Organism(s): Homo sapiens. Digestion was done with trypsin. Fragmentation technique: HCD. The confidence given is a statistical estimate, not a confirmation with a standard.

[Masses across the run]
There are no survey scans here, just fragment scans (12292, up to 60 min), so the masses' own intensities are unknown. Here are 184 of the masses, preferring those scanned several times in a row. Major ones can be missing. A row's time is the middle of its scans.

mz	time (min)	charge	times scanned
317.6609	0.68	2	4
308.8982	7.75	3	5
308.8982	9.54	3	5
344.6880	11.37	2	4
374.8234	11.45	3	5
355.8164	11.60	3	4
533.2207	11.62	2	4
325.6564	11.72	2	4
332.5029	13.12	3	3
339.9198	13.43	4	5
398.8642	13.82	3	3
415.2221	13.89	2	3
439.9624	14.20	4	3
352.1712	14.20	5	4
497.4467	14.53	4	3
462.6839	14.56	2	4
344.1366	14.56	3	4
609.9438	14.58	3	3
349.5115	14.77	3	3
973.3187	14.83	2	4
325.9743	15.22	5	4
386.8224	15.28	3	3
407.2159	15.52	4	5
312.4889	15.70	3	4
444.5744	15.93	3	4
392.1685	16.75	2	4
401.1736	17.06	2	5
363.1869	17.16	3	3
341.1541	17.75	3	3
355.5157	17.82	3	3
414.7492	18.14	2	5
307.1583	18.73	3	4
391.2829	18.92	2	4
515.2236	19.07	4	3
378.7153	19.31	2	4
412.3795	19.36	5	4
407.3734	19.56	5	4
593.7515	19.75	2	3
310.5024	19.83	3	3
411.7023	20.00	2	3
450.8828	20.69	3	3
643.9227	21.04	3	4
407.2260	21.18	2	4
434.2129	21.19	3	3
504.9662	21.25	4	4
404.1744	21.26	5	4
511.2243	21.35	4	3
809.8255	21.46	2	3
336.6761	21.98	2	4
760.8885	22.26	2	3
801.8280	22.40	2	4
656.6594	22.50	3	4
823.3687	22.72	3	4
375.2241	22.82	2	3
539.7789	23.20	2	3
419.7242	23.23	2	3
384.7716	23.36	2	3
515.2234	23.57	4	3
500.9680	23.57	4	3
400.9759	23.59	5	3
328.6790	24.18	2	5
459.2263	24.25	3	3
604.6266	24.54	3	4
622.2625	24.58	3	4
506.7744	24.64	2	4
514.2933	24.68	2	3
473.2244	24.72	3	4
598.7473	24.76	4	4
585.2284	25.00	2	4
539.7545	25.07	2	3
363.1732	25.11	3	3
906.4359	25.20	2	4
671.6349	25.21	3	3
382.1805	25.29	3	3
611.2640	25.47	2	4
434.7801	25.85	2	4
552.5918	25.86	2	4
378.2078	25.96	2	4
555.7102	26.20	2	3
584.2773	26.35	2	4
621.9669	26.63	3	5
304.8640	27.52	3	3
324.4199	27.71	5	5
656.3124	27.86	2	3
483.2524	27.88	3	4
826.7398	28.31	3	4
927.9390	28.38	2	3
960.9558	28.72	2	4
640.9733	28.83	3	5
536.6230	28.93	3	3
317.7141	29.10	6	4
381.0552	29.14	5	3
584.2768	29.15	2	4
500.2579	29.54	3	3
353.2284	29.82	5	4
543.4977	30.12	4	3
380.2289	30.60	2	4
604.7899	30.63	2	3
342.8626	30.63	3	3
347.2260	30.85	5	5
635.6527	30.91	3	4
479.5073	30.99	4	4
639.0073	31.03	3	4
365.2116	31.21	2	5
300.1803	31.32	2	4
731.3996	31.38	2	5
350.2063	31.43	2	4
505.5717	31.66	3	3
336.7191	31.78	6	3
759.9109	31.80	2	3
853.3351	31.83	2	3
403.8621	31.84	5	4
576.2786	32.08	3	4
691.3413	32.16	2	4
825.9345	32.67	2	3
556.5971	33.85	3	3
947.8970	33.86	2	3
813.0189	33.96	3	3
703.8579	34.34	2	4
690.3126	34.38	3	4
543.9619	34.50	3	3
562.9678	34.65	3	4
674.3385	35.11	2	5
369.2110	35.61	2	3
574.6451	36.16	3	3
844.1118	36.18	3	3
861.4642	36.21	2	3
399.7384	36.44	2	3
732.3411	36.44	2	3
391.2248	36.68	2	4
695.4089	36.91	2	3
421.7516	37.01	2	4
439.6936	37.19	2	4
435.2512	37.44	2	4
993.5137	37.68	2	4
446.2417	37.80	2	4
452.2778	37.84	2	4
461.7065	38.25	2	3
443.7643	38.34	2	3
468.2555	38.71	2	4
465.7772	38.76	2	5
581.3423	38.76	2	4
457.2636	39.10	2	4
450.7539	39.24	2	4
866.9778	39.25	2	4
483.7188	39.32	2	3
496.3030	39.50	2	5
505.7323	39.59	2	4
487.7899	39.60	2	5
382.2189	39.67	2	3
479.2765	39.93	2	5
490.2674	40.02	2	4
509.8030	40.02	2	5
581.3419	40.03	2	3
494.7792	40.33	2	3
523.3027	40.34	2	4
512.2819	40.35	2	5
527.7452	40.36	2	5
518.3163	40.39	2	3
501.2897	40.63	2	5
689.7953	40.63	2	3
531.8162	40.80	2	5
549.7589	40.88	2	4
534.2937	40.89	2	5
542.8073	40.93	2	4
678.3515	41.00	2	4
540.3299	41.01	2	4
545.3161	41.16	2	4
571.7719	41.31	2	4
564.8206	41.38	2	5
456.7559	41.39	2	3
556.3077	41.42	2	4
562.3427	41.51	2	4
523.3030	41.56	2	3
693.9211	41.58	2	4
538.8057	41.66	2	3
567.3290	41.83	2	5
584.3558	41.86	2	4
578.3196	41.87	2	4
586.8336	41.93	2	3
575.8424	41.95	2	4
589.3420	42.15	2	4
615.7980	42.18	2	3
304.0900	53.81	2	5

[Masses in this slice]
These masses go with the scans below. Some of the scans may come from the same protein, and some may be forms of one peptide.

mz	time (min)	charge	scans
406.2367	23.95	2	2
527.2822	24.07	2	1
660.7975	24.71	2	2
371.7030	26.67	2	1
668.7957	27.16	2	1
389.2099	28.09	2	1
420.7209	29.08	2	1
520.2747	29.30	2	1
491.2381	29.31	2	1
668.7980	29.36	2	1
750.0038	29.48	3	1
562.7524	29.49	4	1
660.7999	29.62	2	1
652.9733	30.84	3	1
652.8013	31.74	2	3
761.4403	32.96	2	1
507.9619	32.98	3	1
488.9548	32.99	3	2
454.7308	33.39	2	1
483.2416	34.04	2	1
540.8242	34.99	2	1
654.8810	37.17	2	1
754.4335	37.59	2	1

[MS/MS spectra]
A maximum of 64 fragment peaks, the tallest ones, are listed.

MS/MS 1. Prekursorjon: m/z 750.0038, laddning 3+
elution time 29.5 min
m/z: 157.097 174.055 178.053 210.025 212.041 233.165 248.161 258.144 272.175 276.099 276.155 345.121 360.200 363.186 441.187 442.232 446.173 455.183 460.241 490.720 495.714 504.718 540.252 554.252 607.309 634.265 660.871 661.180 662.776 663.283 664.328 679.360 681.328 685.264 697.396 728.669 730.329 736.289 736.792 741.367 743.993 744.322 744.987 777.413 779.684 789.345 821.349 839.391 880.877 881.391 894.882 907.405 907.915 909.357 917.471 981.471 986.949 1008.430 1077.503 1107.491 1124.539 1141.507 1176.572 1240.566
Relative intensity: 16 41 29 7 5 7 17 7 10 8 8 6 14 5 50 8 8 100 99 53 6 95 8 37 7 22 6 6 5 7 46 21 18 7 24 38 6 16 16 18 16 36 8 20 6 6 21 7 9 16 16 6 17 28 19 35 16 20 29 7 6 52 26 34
Potential peptides: {"GW[Dioxidation]SAHNSHVVC[Carbamidomethyl]GM[Oxidation]LGFPSEK": 0.90}
Fragment assignments: b8(2+) at 455.183; y4 at 460.241; b9(2+) at 504.718; y10 at 1141.507; y6 at 664.328; prec-CH4SO(3+) at 728.669; b10(2+) at 554.252; prec-NH3(3+) at 744.322; y9 at 981.471; y11 at 1240.566; y10-CH4SO at 1077.503; b8 at 909.357; y11-CH4SO at 1176.572; b11(2+) at 634.265; b15(2+) at 821.349; b9 at 1008.430; y7 at 777.413; y9-CH4SO at 917.471; y16(2+) at 907.915; prec-H2O(3+) at 743.993; b16(2+) at 894.882; b13(2+) at 736.289; b13(2+)+i at 736.792; y18(2+) at 986.949; b2 at 276.099; y4-H2O at 442.232; y2 at 276.155; b8-H2O(2+) at 446.173; y5 at 607.309; b12(2+)+i at 663.283; b6 at 685.264; y2-H2O at 258.144; y15(2+) at 839.391; b10 at 1107.491; b9-H2O(2+) at 495.714; b3-H2O at 345.121; y13-NH3(2+) at 730.329; b12(2+) at 662.776; y3 at 363.186

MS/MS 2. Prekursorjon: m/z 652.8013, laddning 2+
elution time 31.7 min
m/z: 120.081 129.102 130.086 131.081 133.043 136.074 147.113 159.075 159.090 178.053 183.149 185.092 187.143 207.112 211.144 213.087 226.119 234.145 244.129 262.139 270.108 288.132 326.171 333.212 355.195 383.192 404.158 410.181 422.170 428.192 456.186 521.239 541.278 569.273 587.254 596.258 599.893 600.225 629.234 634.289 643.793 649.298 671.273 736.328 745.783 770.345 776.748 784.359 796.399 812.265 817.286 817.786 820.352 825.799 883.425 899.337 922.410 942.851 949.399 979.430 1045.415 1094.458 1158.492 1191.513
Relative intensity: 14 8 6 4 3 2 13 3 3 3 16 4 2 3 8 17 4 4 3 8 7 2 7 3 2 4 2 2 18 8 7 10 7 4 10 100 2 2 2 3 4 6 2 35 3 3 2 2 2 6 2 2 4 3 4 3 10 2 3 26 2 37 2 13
Potential peptides: {"LPDGWSQVC[Carbamidomethyl]DK": 0.99}
Fragment assignments: y10(2+) at 596.258; y9 at 1094.458; y6 at 736.328; y8 at 979.430; y3 at 422.170; internal-PD at 213.087; a2 at 183.149; y10 at 1191.513; y1 at 147.113; y10-H2O(2+) at 587.254; y7 at 922.410; y4 at 521.239; y1-H2O at 129.102; b2 at 211.144; y2 at 262.139; a5 at 541.278; b3 at 326.171; internal-PDGW at 456.186; internal-PDG at 270.108; y1-NH3 at 130.086; y5 at 649.298; prec-H2O(2+) at 643.793; internal-PD-CO at 185.092; b5 at 569.273; b8 at 883.425; b4 at 383.192; y2-H2O at 244.129; W immonium at 159.090; C(cam) immonium at 133.043; b10 at 1158.492; a4 at 355.195; b7 at 784.359; y3-H2O at 404.158

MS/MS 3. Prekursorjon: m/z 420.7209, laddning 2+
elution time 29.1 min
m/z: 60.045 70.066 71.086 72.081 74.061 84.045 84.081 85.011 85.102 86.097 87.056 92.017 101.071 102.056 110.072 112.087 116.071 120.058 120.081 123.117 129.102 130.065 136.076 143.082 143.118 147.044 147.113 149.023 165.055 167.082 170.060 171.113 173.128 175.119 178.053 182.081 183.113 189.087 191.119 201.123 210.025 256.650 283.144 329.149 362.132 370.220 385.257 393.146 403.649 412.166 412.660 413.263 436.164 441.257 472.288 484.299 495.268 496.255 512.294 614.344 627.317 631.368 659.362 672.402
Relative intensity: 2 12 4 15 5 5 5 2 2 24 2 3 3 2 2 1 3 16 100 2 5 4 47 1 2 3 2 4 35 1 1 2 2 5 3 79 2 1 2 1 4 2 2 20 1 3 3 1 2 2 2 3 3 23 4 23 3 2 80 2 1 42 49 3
Potential peptides: {"RVNAAFY": 0.80}
Fragment assignments: F immonium at 120.081; b5 at 512.294; y1 at 182.081; b6 at 659.362; Y immonium at 136.076; a6 at 631.368; b4 at 441.257; a5 at 484.299; y2 at 329.149; V immonium at 72.081; a4 at 413.263; b5-NH3 at 495.268; b3 at 370.220; N immonium at 87.056; b5(2+) at 256.650; internal-AA at 143.082; R-NH3 immonium at 112.087

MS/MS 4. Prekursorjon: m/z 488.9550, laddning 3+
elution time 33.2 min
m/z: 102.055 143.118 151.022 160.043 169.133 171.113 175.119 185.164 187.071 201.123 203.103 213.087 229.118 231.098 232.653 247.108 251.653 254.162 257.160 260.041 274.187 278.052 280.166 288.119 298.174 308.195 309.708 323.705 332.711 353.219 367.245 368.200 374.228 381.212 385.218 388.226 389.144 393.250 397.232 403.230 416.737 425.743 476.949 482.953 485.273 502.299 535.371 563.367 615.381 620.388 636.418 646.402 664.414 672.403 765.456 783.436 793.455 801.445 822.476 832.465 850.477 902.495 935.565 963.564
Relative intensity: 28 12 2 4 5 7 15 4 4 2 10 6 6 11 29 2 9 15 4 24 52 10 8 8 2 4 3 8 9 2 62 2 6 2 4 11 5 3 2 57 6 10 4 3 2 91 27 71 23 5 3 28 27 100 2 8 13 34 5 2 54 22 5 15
Potential peptides: {"RPLPVTEGLVEVR": 0.99}
Fragment assignments: y6 at 672.403; y4 at 502.299; b5 at 563.367; b3 at 367.245; y3 at 403.230; b8 at 850.477; y2 at 274.187; y7 at 801.445; b4(2+) at 232.653; b6-H2O at 646.402; E immonium at 102.055; b6 at 664.414; a5 at 535.371; y5 at 615.381; y8 at 902.495; b9 at 963.564; b2 at 254.162; y1 at 175.119; b7 at 793.455; internal-GL-CO at 143.118; b7-H2O(2+) at 388.226; internal-TE at 231.098; internal-TE-CO at 203.103; b8(2+) at 425.743; y4(2+) at 251.653; b6(2+) at 332.711; y7-H2O at 783.436; b6-H2O(2+) at 323.705; internal-TEG at 288.119; internal-PVT-H2O at 280.166; internal-GL at 171.113; internal-TE-H2O at 213.087; internal-VE at 229.118; b8-H2O(2+) at 416.737; a9 at 935.565; y2-NH3 at 257.160; y3-H2O at 385.218; internal-EG at 187.071; y5(2+) at 308.195; prec-H2O(3+) at 482.953; a6 at 636.418; a7 at 765.456; b8-H2O at 832.465; b7(2+) at 397.232; internal-VT at 201.123; y4-NH3 at 485.273; internal-PVT at 298.174

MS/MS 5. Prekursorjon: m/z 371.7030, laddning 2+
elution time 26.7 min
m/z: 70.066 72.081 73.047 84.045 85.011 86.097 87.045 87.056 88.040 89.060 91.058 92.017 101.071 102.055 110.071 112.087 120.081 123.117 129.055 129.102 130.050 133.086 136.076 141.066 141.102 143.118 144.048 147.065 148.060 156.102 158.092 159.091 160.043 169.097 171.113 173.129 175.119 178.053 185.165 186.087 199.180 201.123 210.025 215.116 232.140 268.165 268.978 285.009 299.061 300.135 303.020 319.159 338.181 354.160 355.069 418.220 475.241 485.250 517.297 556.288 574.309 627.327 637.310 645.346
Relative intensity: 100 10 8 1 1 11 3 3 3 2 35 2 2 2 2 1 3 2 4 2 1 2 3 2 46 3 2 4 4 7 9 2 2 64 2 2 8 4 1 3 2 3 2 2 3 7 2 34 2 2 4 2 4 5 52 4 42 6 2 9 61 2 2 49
Potential peptides: {"PAVGWGR": 0.99}
Fragment assignments: P immonium at 70.066; b2 at 169.097; y5 at 574.309; y6 at 645.346; a2 at 141.102; y4 at 475.241; V immonium at 72.081; y1-NH3 at 158.092; y1 at 175.119; b3 at 268.165; y3 at 418.220; y2 at 232.140; internal-AV-CO at 143.118; internal-AV at 171.113; W immonium at 159.091; y2-NH3 at 215.116; R-NH3 immonium at 112.087

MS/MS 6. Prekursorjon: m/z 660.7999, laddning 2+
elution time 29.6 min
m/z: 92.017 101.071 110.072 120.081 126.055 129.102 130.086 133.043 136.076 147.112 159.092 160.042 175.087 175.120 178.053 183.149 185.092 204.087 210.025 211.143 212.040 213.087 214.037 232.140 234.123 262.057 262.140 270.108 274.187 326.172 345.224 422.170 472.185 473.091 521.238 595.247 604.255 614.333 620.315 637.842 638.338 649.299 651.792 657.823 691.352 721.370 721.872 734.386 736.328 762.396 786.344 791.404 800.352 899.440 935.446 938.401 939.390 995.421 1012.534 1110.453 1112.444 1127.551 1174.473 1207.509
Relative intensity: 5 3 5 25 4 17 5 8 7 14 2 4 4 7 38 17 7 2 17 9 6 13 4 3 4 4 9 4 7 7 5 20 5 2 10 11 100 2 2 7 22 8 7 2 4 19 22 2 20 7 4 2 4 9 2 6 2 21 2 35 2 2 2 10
Against scan 2, the neutral mass is about 16.00 Da heavier. Shared peaks include that scan's b2, b3, y1, y2, y3, y4, y5 and y6. Shifted by that mass: that scan's b7 to 800.352, b10 to 1174.473, y7 to 938.401, y8 to 995.421, y9 to 1110.453.
Potential peptides: {"LPDGW[Oxidation]SQVC[Carbamidomethyl]DK": 0.90}
Fragment assignments: y10(2+) at 604.255; y9 at 1110.453; y8 at 995.421; y6 at 736.328; y3 at 422.170; a2 at 183.149; y1-H2O at 129.102; y1 at 147.112; internal-PD at 213.087; y10-H2O(2+) at 595.247; y10 at 1207.509; y4 at 521.238; y2 at 262.140; b2 at 211.143; y5 at 649.299; C(cam) immonium at 133.043; b3 at 326.172; prec-H2O(2+) at 651.792; internal-PD-CO at 185.092; y7 at 938.401; internal-PDGW[Oxidation] at 472.185; y1-NH3 at 130.086; internal-PDG at 270.108; b7 at 800.352; Q immonium at 101.071; W immonium at 159.092; b10 at 1174.473

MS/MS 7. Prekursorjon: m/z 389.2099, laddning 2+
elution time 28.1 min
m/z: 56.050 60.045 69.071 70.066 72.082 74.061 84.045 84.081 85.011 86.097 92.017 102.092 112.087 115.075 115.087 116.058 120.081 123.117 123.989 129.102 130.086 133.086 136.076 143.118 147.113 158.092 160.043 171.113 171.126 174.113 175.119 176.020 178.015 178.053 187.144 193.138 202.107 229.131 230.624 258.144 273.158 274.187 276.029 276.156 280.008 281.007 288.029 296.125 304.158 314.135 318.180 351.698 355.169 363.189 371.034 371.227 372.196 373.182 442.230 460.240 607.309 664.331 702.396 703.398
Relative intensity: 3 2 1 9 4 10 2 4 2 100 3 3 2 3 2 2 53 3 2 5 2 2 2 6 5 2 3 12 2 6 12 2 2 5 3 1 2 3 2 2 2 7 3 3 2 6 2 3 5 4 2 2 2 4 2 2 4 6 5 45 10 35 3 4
Against scan 1, the neutral mass is about 1470.58 Da lighter. The peaks in common include scan 1's y2, y3, y4, y5 and y6.
Potential peptides: {"LGFPSEK": 0.99}
Fragment assignments: L/I immonium at 86.097; F immonium at 120.081; y4 at 460.240; y6 at 664.331; b2 at 171.113; y5 at 607.309; P immonium at 70.066; a2 at 143.118; y5(2+) at 304.158; y4-H2O at 442.230; y1-H2O at 129.102; y1 at 147.113; y3 at 363.189; internal-PSE at 314.135; K-NH3 immonium at 84.081; y2 at 276.156; internal-PSE-H2O at 296.125; y2-H2O at 258.144; y1-NH3 at 130.086; E-H2O immonium at 84.045; y4(2+) at 230.624; b3 at 318.180; S immonium at 60.045

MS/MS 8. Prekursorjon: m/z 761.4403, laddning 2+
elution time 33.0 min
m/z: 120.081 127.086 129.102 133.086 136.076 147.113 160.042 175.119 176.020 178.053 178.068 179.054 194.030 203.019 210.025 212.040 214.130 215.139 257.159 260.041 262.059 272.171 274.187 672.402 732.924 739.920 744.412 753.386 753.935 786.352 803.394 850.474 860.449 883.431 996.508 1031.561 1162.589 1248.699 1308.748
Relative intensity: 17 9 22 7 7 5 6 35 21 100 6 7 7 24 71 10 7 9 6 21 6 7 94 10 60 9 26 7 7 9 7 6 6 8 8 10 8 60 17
Potential peptides: {"[Carbamidomethyl]-RPLPVTEGLVEVR": 0.40}
Fragment assignments: y2 at 274.187; b11 at 1248.699; y1 at 175.119; y12 at 1308.748; y6 at 672.402; b1 at 214.130; b7 at 850.474; y2-NH3 at 257.159

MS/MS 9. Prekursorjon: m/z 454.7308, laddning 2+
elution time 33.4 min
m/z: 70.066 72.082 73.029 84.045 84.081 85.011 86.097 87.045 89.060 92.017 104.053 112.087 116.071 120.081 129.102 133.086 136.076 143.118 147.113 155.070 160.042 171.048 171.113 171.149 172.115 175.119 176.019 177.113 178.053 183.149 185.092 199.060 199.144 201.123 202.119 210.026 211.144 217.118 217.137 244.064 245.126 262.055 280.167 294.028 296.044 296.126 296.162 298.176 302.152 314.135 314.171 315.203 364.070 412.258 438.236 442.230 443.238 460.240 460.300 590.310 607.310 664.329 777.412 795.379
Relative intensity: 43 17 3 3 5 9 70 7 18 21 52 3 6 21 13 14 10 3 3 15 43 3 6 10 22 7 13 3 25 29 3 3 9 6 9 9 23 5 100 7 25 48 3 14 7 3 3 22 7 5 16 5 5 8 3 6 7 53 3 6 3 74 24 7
Against scan 7, this peptide measures about 131.04 Da heavier. The peaks in common include scan 7's y1, y4, y5 and y6. Moved by the same mass: scan 7's b2 to 302.152 (b3 here).
Potential peptides: {"MLGFPSEK": 0.99}
Fragment assignments: a2 at 217.137; y6 at 664.329; L/I immonium at 86.097; y4 at 460.240; M immonium at 104.053; P immonium at 70.066; internal-FP at 245.126; y7 at 777.412; F immonium at 120.081; y1-H2O at 129.102; b3 at 302.152; y4-H2O at 442.230; internal-LG at 171.113; K-NH3 immonium at 84.081; internal-PSE at 314.135; y1 at 147.113; y5 at 607.310; internal-LG-CO at 143.118; internal-PSE-H2O at 296.126; internal-PS at 185.092; E-H2O immonium at 84.045

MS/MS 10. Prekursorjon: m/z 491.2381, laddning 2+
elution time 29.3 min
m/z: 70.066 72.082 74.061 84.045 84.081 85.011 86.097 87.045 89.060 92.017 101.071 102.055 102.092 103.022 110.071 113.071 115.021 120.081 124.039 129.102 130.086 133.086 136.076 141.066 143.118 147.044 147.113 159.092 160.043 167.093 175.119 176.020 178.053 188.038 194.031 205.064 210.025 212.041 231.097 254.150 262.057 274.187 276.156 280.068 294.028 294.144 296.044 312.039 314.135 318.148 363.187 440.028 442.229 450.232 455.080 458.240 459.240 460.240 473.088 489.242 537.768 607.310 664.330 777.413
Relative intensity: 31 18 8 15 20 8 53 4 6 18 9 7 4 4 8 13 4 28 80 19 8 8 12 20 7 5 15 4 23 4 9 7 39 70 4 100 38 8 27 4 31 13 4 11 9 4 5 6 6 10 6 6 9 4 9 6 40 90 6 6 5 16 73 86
Against scan 9, the neutral mass is about 73.01 Da heavier. Recurring here: that scan's y1, y4, y5, y6 and y7.
Potential peptides: {"GM[Oxidation]LGFPSEK": 0.99}
Fragment assignments: b2 at 205.064; y4 at 460.240; y7 at 777.413; y6 at 664.330; L/I immonium at 86.097; prec-CH4SO(2+) at 459.240; P immonium at 70.066; F immonium at 120.081; b2-CH4SO at 141.066; K-NH3 immonium at 84.081; y1-H2O at 129.102; y5 at 607.310; y1 at 147.113; E-H2O immonium at 84.045; b3 at 318.148; y4-H2O at 442.229; y1-NH3 at 130.086; E immonium at 102.055; y3 at 363.187; b5-CH4SO at 458.240; internal-PSE at 314.135; b3-CH4SO at 254.150; y2 at 276.156

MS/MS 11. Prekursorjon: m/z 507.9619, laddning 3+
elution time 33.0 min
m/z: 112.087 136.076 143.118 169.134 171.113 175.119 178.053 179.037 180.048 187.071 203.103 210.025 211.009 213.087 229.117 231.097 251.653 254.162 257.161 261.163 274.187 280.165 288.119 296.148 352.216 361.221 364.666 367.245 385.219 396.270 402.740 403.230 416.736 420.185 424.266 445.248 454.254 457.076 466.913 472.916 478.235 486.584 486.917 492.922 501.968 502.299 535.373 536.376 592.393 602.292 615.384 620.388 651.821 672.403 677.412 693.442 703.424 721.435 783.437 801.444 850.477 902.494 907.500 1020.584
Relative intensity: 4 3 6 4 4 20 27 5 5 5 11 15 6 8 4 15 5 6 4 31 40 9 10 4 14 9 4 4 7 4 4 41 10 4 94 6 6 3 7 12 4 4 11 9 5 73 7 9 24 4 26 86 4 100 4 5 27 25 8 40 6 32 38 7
Against scan 4, this peptide measures about 57.02 Da heavier. Shared peaks include that scan's y2, y3, y4, y4(2+), y5, y6, y7 and y8. Shifted by that mass, divided by the ion's charge: that scan's b3 to 424.266, b4(2+) to 261.163, b5 to 620.388, b6 to 721.435, b6(2+) to 361.221.
Potential peptides: {"[Carbamidomethyl]-RPLPVTEGLVEVR": 0.60}
Fragment assignments: y6 at 672.403; b3 at 424.266; b5 at 620.388; y4 at 502.299; y3 at 403.230; y7 at 801.444; y2 at 274.187; b8 at 907.500; y8 at 902.494; b4(2+) at 261.163; b6-H2O at 703.424; y5 at 615.384; b6 at 721.435; a5 at 592.393; y1 at 175.119; internal-TE at 231.097; b6-H2O(2+) at 352.216; internal-TE-CO at 203.103; internal-TEG at 288.119; b7-H2O(2+) at 416.736; b6(2+) at 361.221; internal-TE-H2O at 213.087; y7-H2O at 783.437; b9 at 1020.584; y3-H2O at 385.219; internal-GL-CO at 143.118; b8-H2O(2+) at 445.248; b8(2+) at 454.254; b7 at 850.477; y4(2+) at 251.653; a6 at 693.442; internal-EG at 187.071; R-NH3 immonium at 112.087; internal-VE at 229.117; internal-GL at 171.113; a3 at 396.270; y2-NH3 at 257.161

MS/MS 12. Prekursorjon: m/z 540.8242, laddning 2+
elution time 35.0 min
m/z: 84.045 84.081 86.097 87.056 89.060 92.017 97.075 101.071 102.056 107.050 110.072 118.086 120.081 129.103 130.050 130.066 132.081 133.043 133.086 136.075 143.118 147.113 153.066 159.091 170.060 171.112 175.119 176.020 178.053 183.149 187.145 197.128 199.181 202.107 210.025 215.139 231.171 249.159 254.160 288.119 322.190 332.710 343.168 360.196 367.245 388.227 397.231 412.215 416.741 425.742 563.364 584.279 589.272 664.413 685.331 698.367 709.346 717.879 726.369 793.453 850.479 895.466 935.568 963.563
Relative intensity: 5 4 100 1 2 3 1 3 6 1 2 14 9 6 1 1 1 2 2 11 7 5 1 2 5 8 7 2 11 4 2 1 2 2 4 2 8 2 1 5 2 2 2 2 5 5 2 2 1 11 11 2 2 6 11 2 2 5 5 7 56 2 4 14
Relative to scan 4, the neutral mass is about 384.21 Da lighter. Shared peaks include scan 4's b5, b6, b6(2+), b7, b7(2+), b8, b8(2+) and b9. Moved by the same mass: scan 4's y4 to 118.086 (y1 here), y5 to 231.171 (y2 here).
Potential peptides: {"RPLPVTEGLV": 0.99}
Fragment assignments: L/I immonium at 86.097; b8 at 850.479; b9 at 963.563; y1 at 118.086; b8(2+) at 425.742; b5 at 563.364; y2 at 231.171; internal-GL at 171.112; internal-GL-CO at 143.118; b7 at 793.453; E immonium at 102.056; b6 at 664.413; b7-H2O(2+) at 388.227; internal-TEG at 288.119; b3 at 367.245; E-H2O immonium at 84.045; a9 at 935.568; b6(2+) at 332.710; b7(2+) at 397.231; internal-PV at 197.128; b2 at 254.160; b8-H2O(2+) at 416.741

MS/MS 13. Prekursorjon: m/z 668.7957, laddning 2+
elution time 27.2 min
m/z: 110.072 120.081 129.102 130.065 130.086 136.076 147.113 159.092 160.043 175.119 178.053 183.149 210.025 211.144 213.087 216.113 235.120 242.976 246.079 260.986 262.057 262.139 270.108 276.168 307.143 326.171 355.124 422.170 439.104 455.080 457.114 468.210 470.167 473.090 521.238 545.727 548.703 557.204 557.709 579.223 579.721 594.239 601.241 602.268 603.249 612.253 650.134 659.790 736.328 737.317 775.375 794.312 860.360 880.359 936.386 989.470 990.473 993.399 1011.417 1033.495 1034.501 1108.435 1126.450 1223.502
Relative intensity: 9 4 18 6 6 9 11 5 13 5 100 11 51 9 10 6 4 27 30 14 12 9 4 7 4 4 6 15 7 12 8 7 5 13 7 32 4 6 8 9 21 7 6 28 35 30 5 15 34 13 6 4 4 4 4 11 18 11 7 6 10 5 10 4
Against scan 2, this peptide measures about 31.99 Da heavier. Shared peaks include that scan's b2, b3, y1, y2, y3, y4 and y6. Moved by the same mass, divided by the ion's charge: that scan's y8 to 1011.417, y9 to 1126.450, y10 to 1223.502, y10(2+) to 612.253.
Potential peptides: {"LPDGW[Dioxidation]SQVC[Carbamidomethyl]DK": 0.90}
Fragment assignments: y10-H2O(2+) at 603.249; y6 at 736.328; y10(2+) at 612.253; y1-H2O at 129.102; y3 at 422.170; prec-H2O(2+) at 659.790; y8-H2O at 993.399; y1 at 147.113; a2 at 183.149; y9 at 1126.450; b2 at 211.144; y2 at 262.139; y8 at 1011.417; y4 at 521.238; y1-NH3 at 130.086; y9-H2O at 1108.435; W immonium at 159.092; y10 at 1223.502; y7-H2O at 936.386; b3 at 326.171; internal-PDG at 270.108

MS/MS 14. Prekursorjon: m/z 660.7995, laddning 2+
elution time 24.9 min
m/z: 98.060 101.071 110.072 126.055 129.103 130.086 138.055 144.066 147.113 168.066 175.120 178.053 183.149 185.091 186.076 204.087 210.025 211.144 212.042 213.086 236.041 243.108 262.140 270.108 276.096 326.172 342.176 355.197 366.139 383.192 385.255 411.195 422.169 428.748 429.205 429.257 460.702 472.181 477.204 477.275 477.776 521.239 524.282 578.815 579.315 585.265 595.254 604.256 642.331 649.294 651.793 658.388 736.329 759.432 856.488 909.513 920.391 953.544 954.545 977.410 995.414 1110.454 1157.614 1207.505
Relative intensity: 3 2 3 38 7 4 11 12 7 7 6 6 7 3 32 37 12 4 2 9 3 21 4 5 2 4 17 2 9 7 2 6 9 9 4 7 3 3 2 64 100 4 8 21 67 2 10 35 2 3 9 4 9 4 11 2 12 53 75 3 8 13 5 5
Same precursor as scan 6, but 5 min earlier. Recurring here: that scan's y2, y3, y4, y5, y6, y9, y10 and y10(2+).
Potential peptides: {"LPDGW[Oxidation]SQVC[Carbamidomethyl]DK": 0.90}
Fragment assignments: y10(2+) at 604.256; y9 at 1110.454; y7-H2O at 920.391; y10-H2O(2+) at 595.254; y6 at 736.329; y3 at 422.169; prec-H2O(2+) at 651.793; y1-H2O at 129.103; b4 at 383.192; a2 at 183.149; y1 at 147.113; y10 at 1207.505; b2 at 211.144; y1-NH3 at 130.086; y4 at 521.239; b3 at 326.172; y2 at 262.140; y5 at 649.294; y7-H2O(2+) at 460.702; y8-H2O at 977.410; a4 at 355.197; b5 at 585.265; Q immonium at 101.071

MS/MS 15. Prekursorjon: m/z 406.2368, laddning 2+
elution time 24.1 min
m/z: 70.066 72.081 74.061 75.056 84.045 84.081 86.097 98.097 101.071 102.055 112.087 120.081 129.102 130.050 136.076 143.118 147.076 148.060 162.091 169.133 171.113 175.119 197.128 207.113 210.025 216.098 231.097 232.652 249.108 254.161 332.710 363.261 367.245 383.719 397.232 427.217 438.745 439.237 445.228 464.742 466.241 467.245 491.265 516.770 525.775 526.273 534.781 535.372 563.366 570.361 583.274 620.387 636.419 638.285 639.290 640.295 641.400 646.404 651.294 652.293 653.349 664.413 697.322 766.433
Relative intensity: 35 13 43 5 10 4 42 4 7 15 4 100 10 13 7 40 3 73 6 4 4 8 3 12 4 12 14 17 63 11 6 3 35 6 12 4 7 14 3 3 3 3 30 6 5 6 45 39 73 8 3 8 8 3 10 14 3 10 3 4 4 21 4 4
Relative to scan 12, this peptide measures about 269.17 Da lighter. The peaks in common include that scan's b2, b3, b5, b6 and b6(2+).
Potential peptides: {"RPLPVTE": 0.95}
Fragment assignments: y1 at 148.060; b5 at 563.366; y2 at 249.108; T immonium at 74.061; L/I immonium at 86.097; a5 at 535.372; P immonium at 70.066; b3 at 367.245; b6 at 664.413; b4(2+) at 232.652; E immonium at 102.055; y2-H2O at 231.097; V immonium at 72.081; y1-H2O at 130.050; prec-H2O(2+) at 397.232; b2 at 254.161; b6-H2O at 646.404; E-H2O immonium at 84.045; a6 at 636.419; b6(2+) at 332.710; internal-PV-CO at 169.133; y4-H2O at 427.217; R-NH3 immonium at 112.087; y4 at 445.228; internal-PV at 197.128

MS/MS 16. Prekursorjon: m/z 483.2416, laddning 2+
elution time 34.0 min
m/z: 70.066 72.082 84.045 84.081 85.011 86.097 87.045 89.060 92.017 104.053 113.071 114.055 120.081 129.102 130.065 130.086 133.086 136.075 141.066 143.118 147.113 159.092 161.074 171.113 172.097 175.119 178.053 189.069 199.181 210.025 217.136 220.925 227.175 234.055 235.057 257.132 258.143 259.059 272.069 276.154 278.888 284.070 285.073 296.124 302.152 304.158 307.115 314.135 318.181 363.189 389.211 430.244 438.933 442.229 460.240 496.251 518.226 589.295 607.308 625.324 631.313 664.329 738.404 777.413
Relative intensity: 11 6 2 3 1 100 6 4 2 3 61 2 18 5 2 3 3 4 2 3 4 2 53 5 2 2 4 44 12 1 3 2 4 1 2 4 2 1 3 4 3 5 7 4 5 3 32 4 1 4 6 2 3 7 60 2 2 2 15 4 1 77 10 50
Relative to scan 10, the neutral mass is about 15.99 Da lighter. Recurring here: scan 10's y1, y2, y3, y4, y5, y6 and y7. Moved by the same mass: scan 10's b2 to 189.069, b3 to 302.152.
Potential peptides: {"GMLGFPSEK": 0.99}
Fragment assignments: L/I immonium at 86.097; y6 at 664.329; y4 at 460.240; a2 at 161.074; y7 at 777.413; b2 at 189.069; F immonium at 120.081; y5 at 607.308; P immonium at 70.066; y4-H2O at 442.229; y7(2+) at 389.211; b3 at 302.152; internal-LG at 171.113; y1-H2O at 129.102; y2 at 276.154; y3 at 363.189; y1 at 147.113; internal-PSE at 314.135; internal-PSE-H2O at 296.124; K-NH3 immonium at 84.081; y1-NH3 at 130.086; M immonium at 104.053; internal-LG-CO at 143.118; y5(2+) at 304.158; E-H2O immonium at 84.045; y2-H2O at 258.143; y5-H2O at 589.295; internal-LGF at 318.181

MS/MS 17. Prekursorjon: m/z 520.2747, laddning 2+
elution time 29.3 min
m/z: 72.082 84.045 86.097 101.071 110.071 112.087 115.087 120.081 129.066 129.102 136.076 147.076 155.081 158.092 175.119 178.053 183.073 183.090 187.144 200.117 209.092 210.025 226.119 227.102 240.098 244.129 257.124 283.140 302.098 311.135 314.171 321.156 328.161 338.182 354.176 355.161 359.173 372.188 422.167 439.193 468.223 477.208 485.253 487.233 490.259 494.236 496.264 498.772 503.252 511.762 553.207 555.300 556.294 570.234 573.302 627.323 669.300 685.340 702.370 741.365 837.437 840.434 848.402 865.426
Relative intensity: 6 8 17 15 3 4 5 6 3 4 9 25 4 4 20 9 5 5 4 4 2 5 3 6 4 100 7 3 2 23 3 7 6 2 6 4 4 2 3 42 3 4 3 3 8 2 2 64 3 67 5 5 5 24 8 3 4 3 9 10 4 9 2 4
Potential peptides: {"[Carbamyl]-RVNAAFYR": 0.80}
Fragment assignments: prec-NH3(2+) at 511.762; y1 at 175.119; y6 at 741.365; b6 at 702.370; Y immonium at 136.076; y7 at 840.434; internal-NAA at 257.124; y2-NH3 at 321.156; F immonium at 120.081; V immonium at 72.082; b5 at 555.300; y4 at 556.294; y1-NH3 at 158.092; b1 at 200.117; b7 at 865.426; R-NH3 immonium at 112.087; a7 at 837.437; b6-NH3 at 685.340; y5 at 627.323; y5(2+) at 314.171; y3 at 485.253; y3-NH3 at 468.223; y2 at 338.182; b7-NH3 at 848.402

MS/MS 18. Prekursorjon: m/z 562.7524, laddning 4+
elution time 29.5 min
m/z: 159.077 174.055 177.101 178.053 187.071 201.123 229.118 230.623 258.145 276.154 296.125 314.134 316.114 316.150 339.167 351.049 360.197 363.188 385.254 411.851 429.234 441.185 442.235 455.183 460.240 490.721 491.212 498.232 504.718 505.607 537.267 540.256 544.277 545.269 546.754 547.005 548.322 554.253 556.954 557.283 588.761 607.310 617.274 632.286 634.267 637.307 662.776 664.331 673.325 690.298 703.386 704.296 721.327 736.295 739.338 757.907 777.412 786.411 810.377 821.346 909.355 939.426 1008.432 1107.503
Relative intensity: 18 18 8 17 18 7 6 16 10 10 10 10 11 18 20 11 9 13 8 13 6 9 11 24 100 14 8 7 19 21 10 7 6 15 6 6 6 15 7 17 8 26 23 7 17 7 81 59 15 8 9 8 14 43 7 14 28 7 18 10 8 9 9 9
The same neutral mass as scan 1, in a different charge state and at about the same time. Recurring here: scan 1's b13(2+), b15(2+), y2, y3, y4, y5, y6 and y7.
Potential peptides: {"GW[Dioxidation]SAHNSHVVC[Carbamidomethyl]GM[Oxidation]LGFPSEK": 0.80}
Fragment assignments: y4 at 460.240; b12(2+) at 662.776; y6 at 664.331; b13(2+) at 736.295; y7 at 777.412; y5 at 607.310; b8(2+) at 455.183; b9(2+) at 504.718; internal-SA at 159.077; b11(2+) at 634.267; y4(2+) at 230.623; b10(2+) at 554.253; y3 at 363.188; y4-H2O at 442.235; y2 at 276.154; internal-PSE-H2O at 296.125; b15(2+) at 821.346; internal-PSE at 314.134; y2-H2O at 258.145; b10 at 1107.503; b9 at 1008.432; b8 at 909.355; prec-CH4SO(4+)+i at 547.005; prec-CH4SO(4+) at 546.754

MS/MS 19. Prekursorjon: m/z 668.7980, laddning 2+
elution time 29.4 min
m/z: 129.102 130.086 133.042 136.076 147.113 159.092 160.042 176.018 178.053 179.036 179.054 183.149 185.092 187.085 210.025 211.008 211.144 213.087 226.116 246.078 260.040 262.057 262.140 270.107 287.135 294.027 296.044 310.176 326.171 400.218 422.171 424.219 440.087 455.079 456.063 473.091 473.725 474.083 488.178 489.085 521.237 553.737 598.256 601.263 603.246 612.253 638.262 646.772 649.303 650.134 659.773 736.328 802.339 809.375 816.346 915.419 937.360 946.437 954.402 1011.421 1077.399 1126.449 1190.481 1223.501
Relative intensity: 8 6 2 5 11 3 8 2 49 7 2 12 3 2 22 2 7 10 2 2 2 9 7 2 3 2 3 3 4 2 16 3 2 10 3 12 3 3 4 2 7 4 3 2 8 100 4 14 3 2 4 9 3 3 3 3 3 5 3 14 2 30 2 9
The same precursor as scan 13, but 2 min later. Recurring here: scan 13's y2, y3, y4, y6, y8, y9, y10 and y10(2+).
Potential peptides: {"LPDGW[Dioxidation]SQVC[Carbamidomethyl]DK": 0.90}
Fragment assignments: y10(2+) at 612.253; y9 at 1126.449; y3 at 422.171; y8 at 1011.421; a2 at 183.149; y1 at 147.113; internal-PD at 213.087; y10 at 1223.501; y6 at 736.328; y1-H2O at 129.102; y10-H2O(2+) at 603.246; y2 at 262.140; b2 at 211.144; y4 at 521.237; y1-NH3 at 130.086; b3 at 326.171; internal-PDGW[Dioxidation] at 488.178; W immonium at 159.092; b8 at 915.419; internal-PD-CO at 185.092; y5 at 649.303; b7 at 816.346; y7 at 954.402; b5 at 601.263; C(cam) immonium at 133.042; internal-PDG at 270.107; b10 at 1190.481

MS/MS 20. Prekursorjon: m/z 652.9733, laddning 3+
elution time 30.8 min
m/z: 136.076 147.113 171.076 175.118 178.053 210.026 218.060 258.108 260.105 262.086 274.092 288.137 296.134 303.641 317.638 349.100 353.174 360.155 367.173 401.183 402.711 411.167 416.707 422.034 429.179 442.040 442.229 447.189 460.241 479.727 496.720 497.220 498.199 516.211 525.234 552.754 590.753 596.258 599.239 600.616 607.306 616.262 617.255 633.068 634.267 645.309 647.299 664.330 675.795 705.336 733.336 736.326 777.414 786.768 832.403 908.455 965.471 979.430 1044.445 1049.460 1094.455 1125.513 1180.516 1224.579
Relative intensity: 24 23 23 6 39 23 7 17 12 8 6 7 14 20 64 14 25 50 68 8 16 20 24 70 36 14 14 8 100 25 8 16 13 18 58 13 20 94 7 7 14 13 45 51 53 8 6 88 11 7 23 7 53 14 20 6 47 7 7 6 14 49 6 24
Against scan 16, the neutral mass is about 991.43 Da heavier. Shared peaks include scan 16's y1, y4, y5, y6 and y7. Shifted by that mass: scan 16's b2 to 1180.516 (b11 here).
Potential peptides: {"SAHNSHVVC[Carbamidomethyl]GMLGFPSEK": 0.99}
Fragment assignments: y4 at 460.241; y6 at 664.330; b7(2+) at 367.173; b6(2+) at 317.638; b10(2+) at 525.234; b6 at 634.267; y7 at 777.414; y10 at 1125.513; y9 at 965.471; y11 at 1224.579; b8(2+) at 416.707; y1 at 147.113; b7 at 733.336; b8 at 832.403; b11(2+) at 590.753; y5 at 607.306; b3 at 296.134; internal-C[Carbamidomethyl]GM at 349.100; y4-H2O at 442.229; b6-H2O at 616.262; internal-VC[Carbamidomethyl] at 260.105; b13(2+) at 675.795; b9(2+) at 496.720; internal-C[Carbamidomethyl]G at 218.060; b12(2+) at 647.299; b10 at 1049.460; b11 at 1180.516; y8 at 908.455

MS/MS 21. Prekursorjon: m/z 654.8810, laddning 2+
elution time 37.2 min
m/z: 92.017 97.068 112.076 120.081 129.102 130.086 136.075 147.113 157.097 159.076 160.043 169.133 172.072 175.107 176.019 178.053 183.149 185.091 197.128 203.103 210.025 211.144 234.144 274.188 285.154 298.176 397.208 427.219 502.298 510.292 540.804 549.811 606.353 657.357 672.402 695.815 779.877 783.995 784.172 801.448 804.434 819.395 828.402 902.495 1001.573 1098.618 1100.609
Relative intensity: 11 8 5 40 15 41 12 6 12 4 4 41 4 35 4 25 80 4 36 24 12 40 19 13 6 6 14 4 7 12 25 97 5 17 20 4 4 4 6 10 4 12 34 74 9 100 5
Compared with scan 4, this peptide measures about 156.10 Da lighter. Recurring here: that scan's y2, y4, y6, y7 and y8. Moved by the same mass: that scan's b3 to 211.144 (b2 here).
Potential peptides: {"PLPVTEGLVEVR": 0.99}
Fragment assignments: y10 at 1098.618; y10(2+) at 549.811; a2 at 183.149; y8 at 902.495; internal-PV-CO at 169.133; b2 at 211.144; internal-PV at 197.128; y10-H2O(2+) at 540.804; y6 at 672.402; y2 at 274.188; y7 at 801.448; y4 at 502.298; internal-PVT at 298.176; y11(2+) at 606.353; internal-PVTE at 427.219

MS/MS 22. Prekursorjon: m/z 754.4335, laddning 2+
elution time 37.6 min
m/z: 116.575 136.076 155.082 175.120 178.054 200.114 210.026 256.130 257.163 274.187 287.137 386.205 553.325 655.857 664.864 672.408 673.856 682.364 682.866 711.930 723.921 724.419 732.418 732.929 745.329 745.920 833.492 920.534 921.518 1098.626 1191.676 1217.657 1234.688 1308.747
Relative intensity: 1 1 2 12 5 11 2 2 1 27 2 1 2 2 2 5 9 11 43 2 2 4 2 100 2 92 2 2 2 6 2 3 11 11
Compared with scan 4, the neutral mass is about 43.01 Da heavier. Recurring here: that scan's y1, y2 and y6.
Potential peptides: {"[Carbamyl]-RPLPVTEGLVEVR": 0.85}
Fragment assignments: prec-NH3(2+) at 745.920; y2 at 274.187; y1 at 175.120; b11 at 1234.688; y12 at 1308.747; b1 at 200.114; y10 at 1098.626; y6 at 672.408; b11-NH3 at 1217.657; b10(2+) at 553.325; y2-NH3 at 257.163; y3-NH3 at 386.205

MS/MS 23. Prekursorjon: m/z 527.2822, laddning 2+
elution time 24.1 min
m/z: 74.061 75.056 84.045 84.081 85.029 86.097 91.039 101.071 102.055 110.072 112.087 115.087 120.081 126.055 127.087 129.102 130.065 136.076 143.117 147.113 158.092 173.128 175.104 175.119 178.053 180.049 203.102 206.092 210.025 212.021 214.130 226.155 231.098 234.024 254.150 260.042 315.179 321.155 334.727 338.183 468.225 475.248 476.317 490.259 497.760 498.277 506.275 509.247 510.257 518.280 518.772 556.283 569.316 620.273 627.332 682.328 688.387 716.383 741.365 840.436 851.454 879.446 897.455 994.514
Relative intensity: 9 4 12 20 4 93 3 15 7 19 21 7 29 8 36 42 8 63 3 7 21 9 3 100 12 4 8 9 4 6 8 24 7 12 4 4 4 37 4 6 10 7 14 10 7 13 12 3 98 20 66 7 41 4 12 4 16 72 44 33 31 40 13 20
Potential peptides: {"[Carbamidomethyl]-RVNAAFYR": 0.75}
Fragment assignments: y1 at 175.119; b6 at 716.383; prec-NH3(2+) at 518.772; Y immonium at 136.076; y6 at 741.365; b5 at 569.316; b7 at 879.446; y2-NH3 at 321.155; y7 at 840.436; a7 at 851.454; F immonium at 120.081; y1-NH3 at 158.092; R-NH3 immonium at 112.087; prec-H2O(2+) at 518.280; a6 at 688.387; b4 at 498.277; y3-NH3 at 468.225; b1 at 214.130; y4 at 556.283; y2 at 338.183

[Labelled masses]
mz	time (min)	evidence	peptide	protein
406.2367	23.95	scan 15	RPLPVTE	LOXL3
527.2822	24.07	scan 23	[Carbamidomethyl]-RVNAAFYR (uncertain)	LOXL3, if the peptide is right
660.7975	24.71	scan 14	LPDGW[Oxidation]SQVC[Carbamidomethyl]DK	LOXL3
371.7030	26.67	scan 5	PAVGWGR	LOXL3
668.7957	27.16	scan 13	LPDGW[Dioxidation]SQVC[Carbamidomethyl]DK	LOXL3
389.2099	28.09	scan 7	LGFPSEK	LOXL3
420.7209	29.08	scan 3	RVNAAFY (uncertain)	LOXL3, if the peptide is right
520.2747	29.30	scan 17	[Carbamyl]-RVNAAFYR (uncertain)	LOXL3, if the peptide is right
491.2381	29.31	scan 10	GM[Oxidation]LGFPSEK	LOXL3
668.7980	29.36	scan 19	LPDGW[Dioxidation]SQVC[Carbamidomethyl]DK	LOXL3
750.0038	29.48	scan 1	GW[Dioxidation]SAHNSHVVC[Carbamidomethyl]GM[Oxidation]LGFPSEK	LOXL3
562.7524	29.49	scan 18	GW[Dioxidation]SAHNSHVVC[Carbamidomethyl]GM[Oxidation]LGFPSEK (uncertain)	LOXL3, if the peptide is right
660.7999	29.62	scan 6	LPDGW[Oxidation]SQVC[Carbamidomethyl]DK	LOXL3
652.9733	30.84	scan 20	SAHNSHVVC[Carbamidomethyl]GMLGFPSEK	LOXL3
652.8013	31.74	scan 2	LPDGWSQVC[Carbamidomethyl]DK	LOXL3
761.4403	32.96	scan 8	[Carbamidomethyl]-RPLPVTEGLVEVR (only a guess)	LOXL3, if the peptide is right
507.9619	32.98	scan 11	[Carbamidomethyl]-RPLPVTEGLVEVR (uncertain)	LOXL3, if the peptide is right
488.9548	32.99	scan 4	RPLPVTEGLVEVR	LOXL3
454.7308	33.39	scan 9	MLGFPSEK	LOXL3
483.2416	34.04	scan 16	GMLGFPSEK	LOXL3
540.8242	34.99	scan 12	RPLPVTEGLV	LOXL3
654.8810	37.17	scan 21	PLPVTEGLVEVR	LOXL3
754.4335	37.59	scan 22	[Carbamyl]-RPLPVTEGLVEVR	LOXL3

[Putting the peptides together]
- Scans 1, 2, 4, 5, 6, 7, 9, 10, 12, 13, 14, 15, 16, 19, 20, 21 and 22: 11 peptides of Lysyl oxidase homolog 3 (LOXL3, P58215). These scans cover residues 173-223 of its 753 residues. Scans 3, 8, 11, 17, 18 and 23 may belong here too.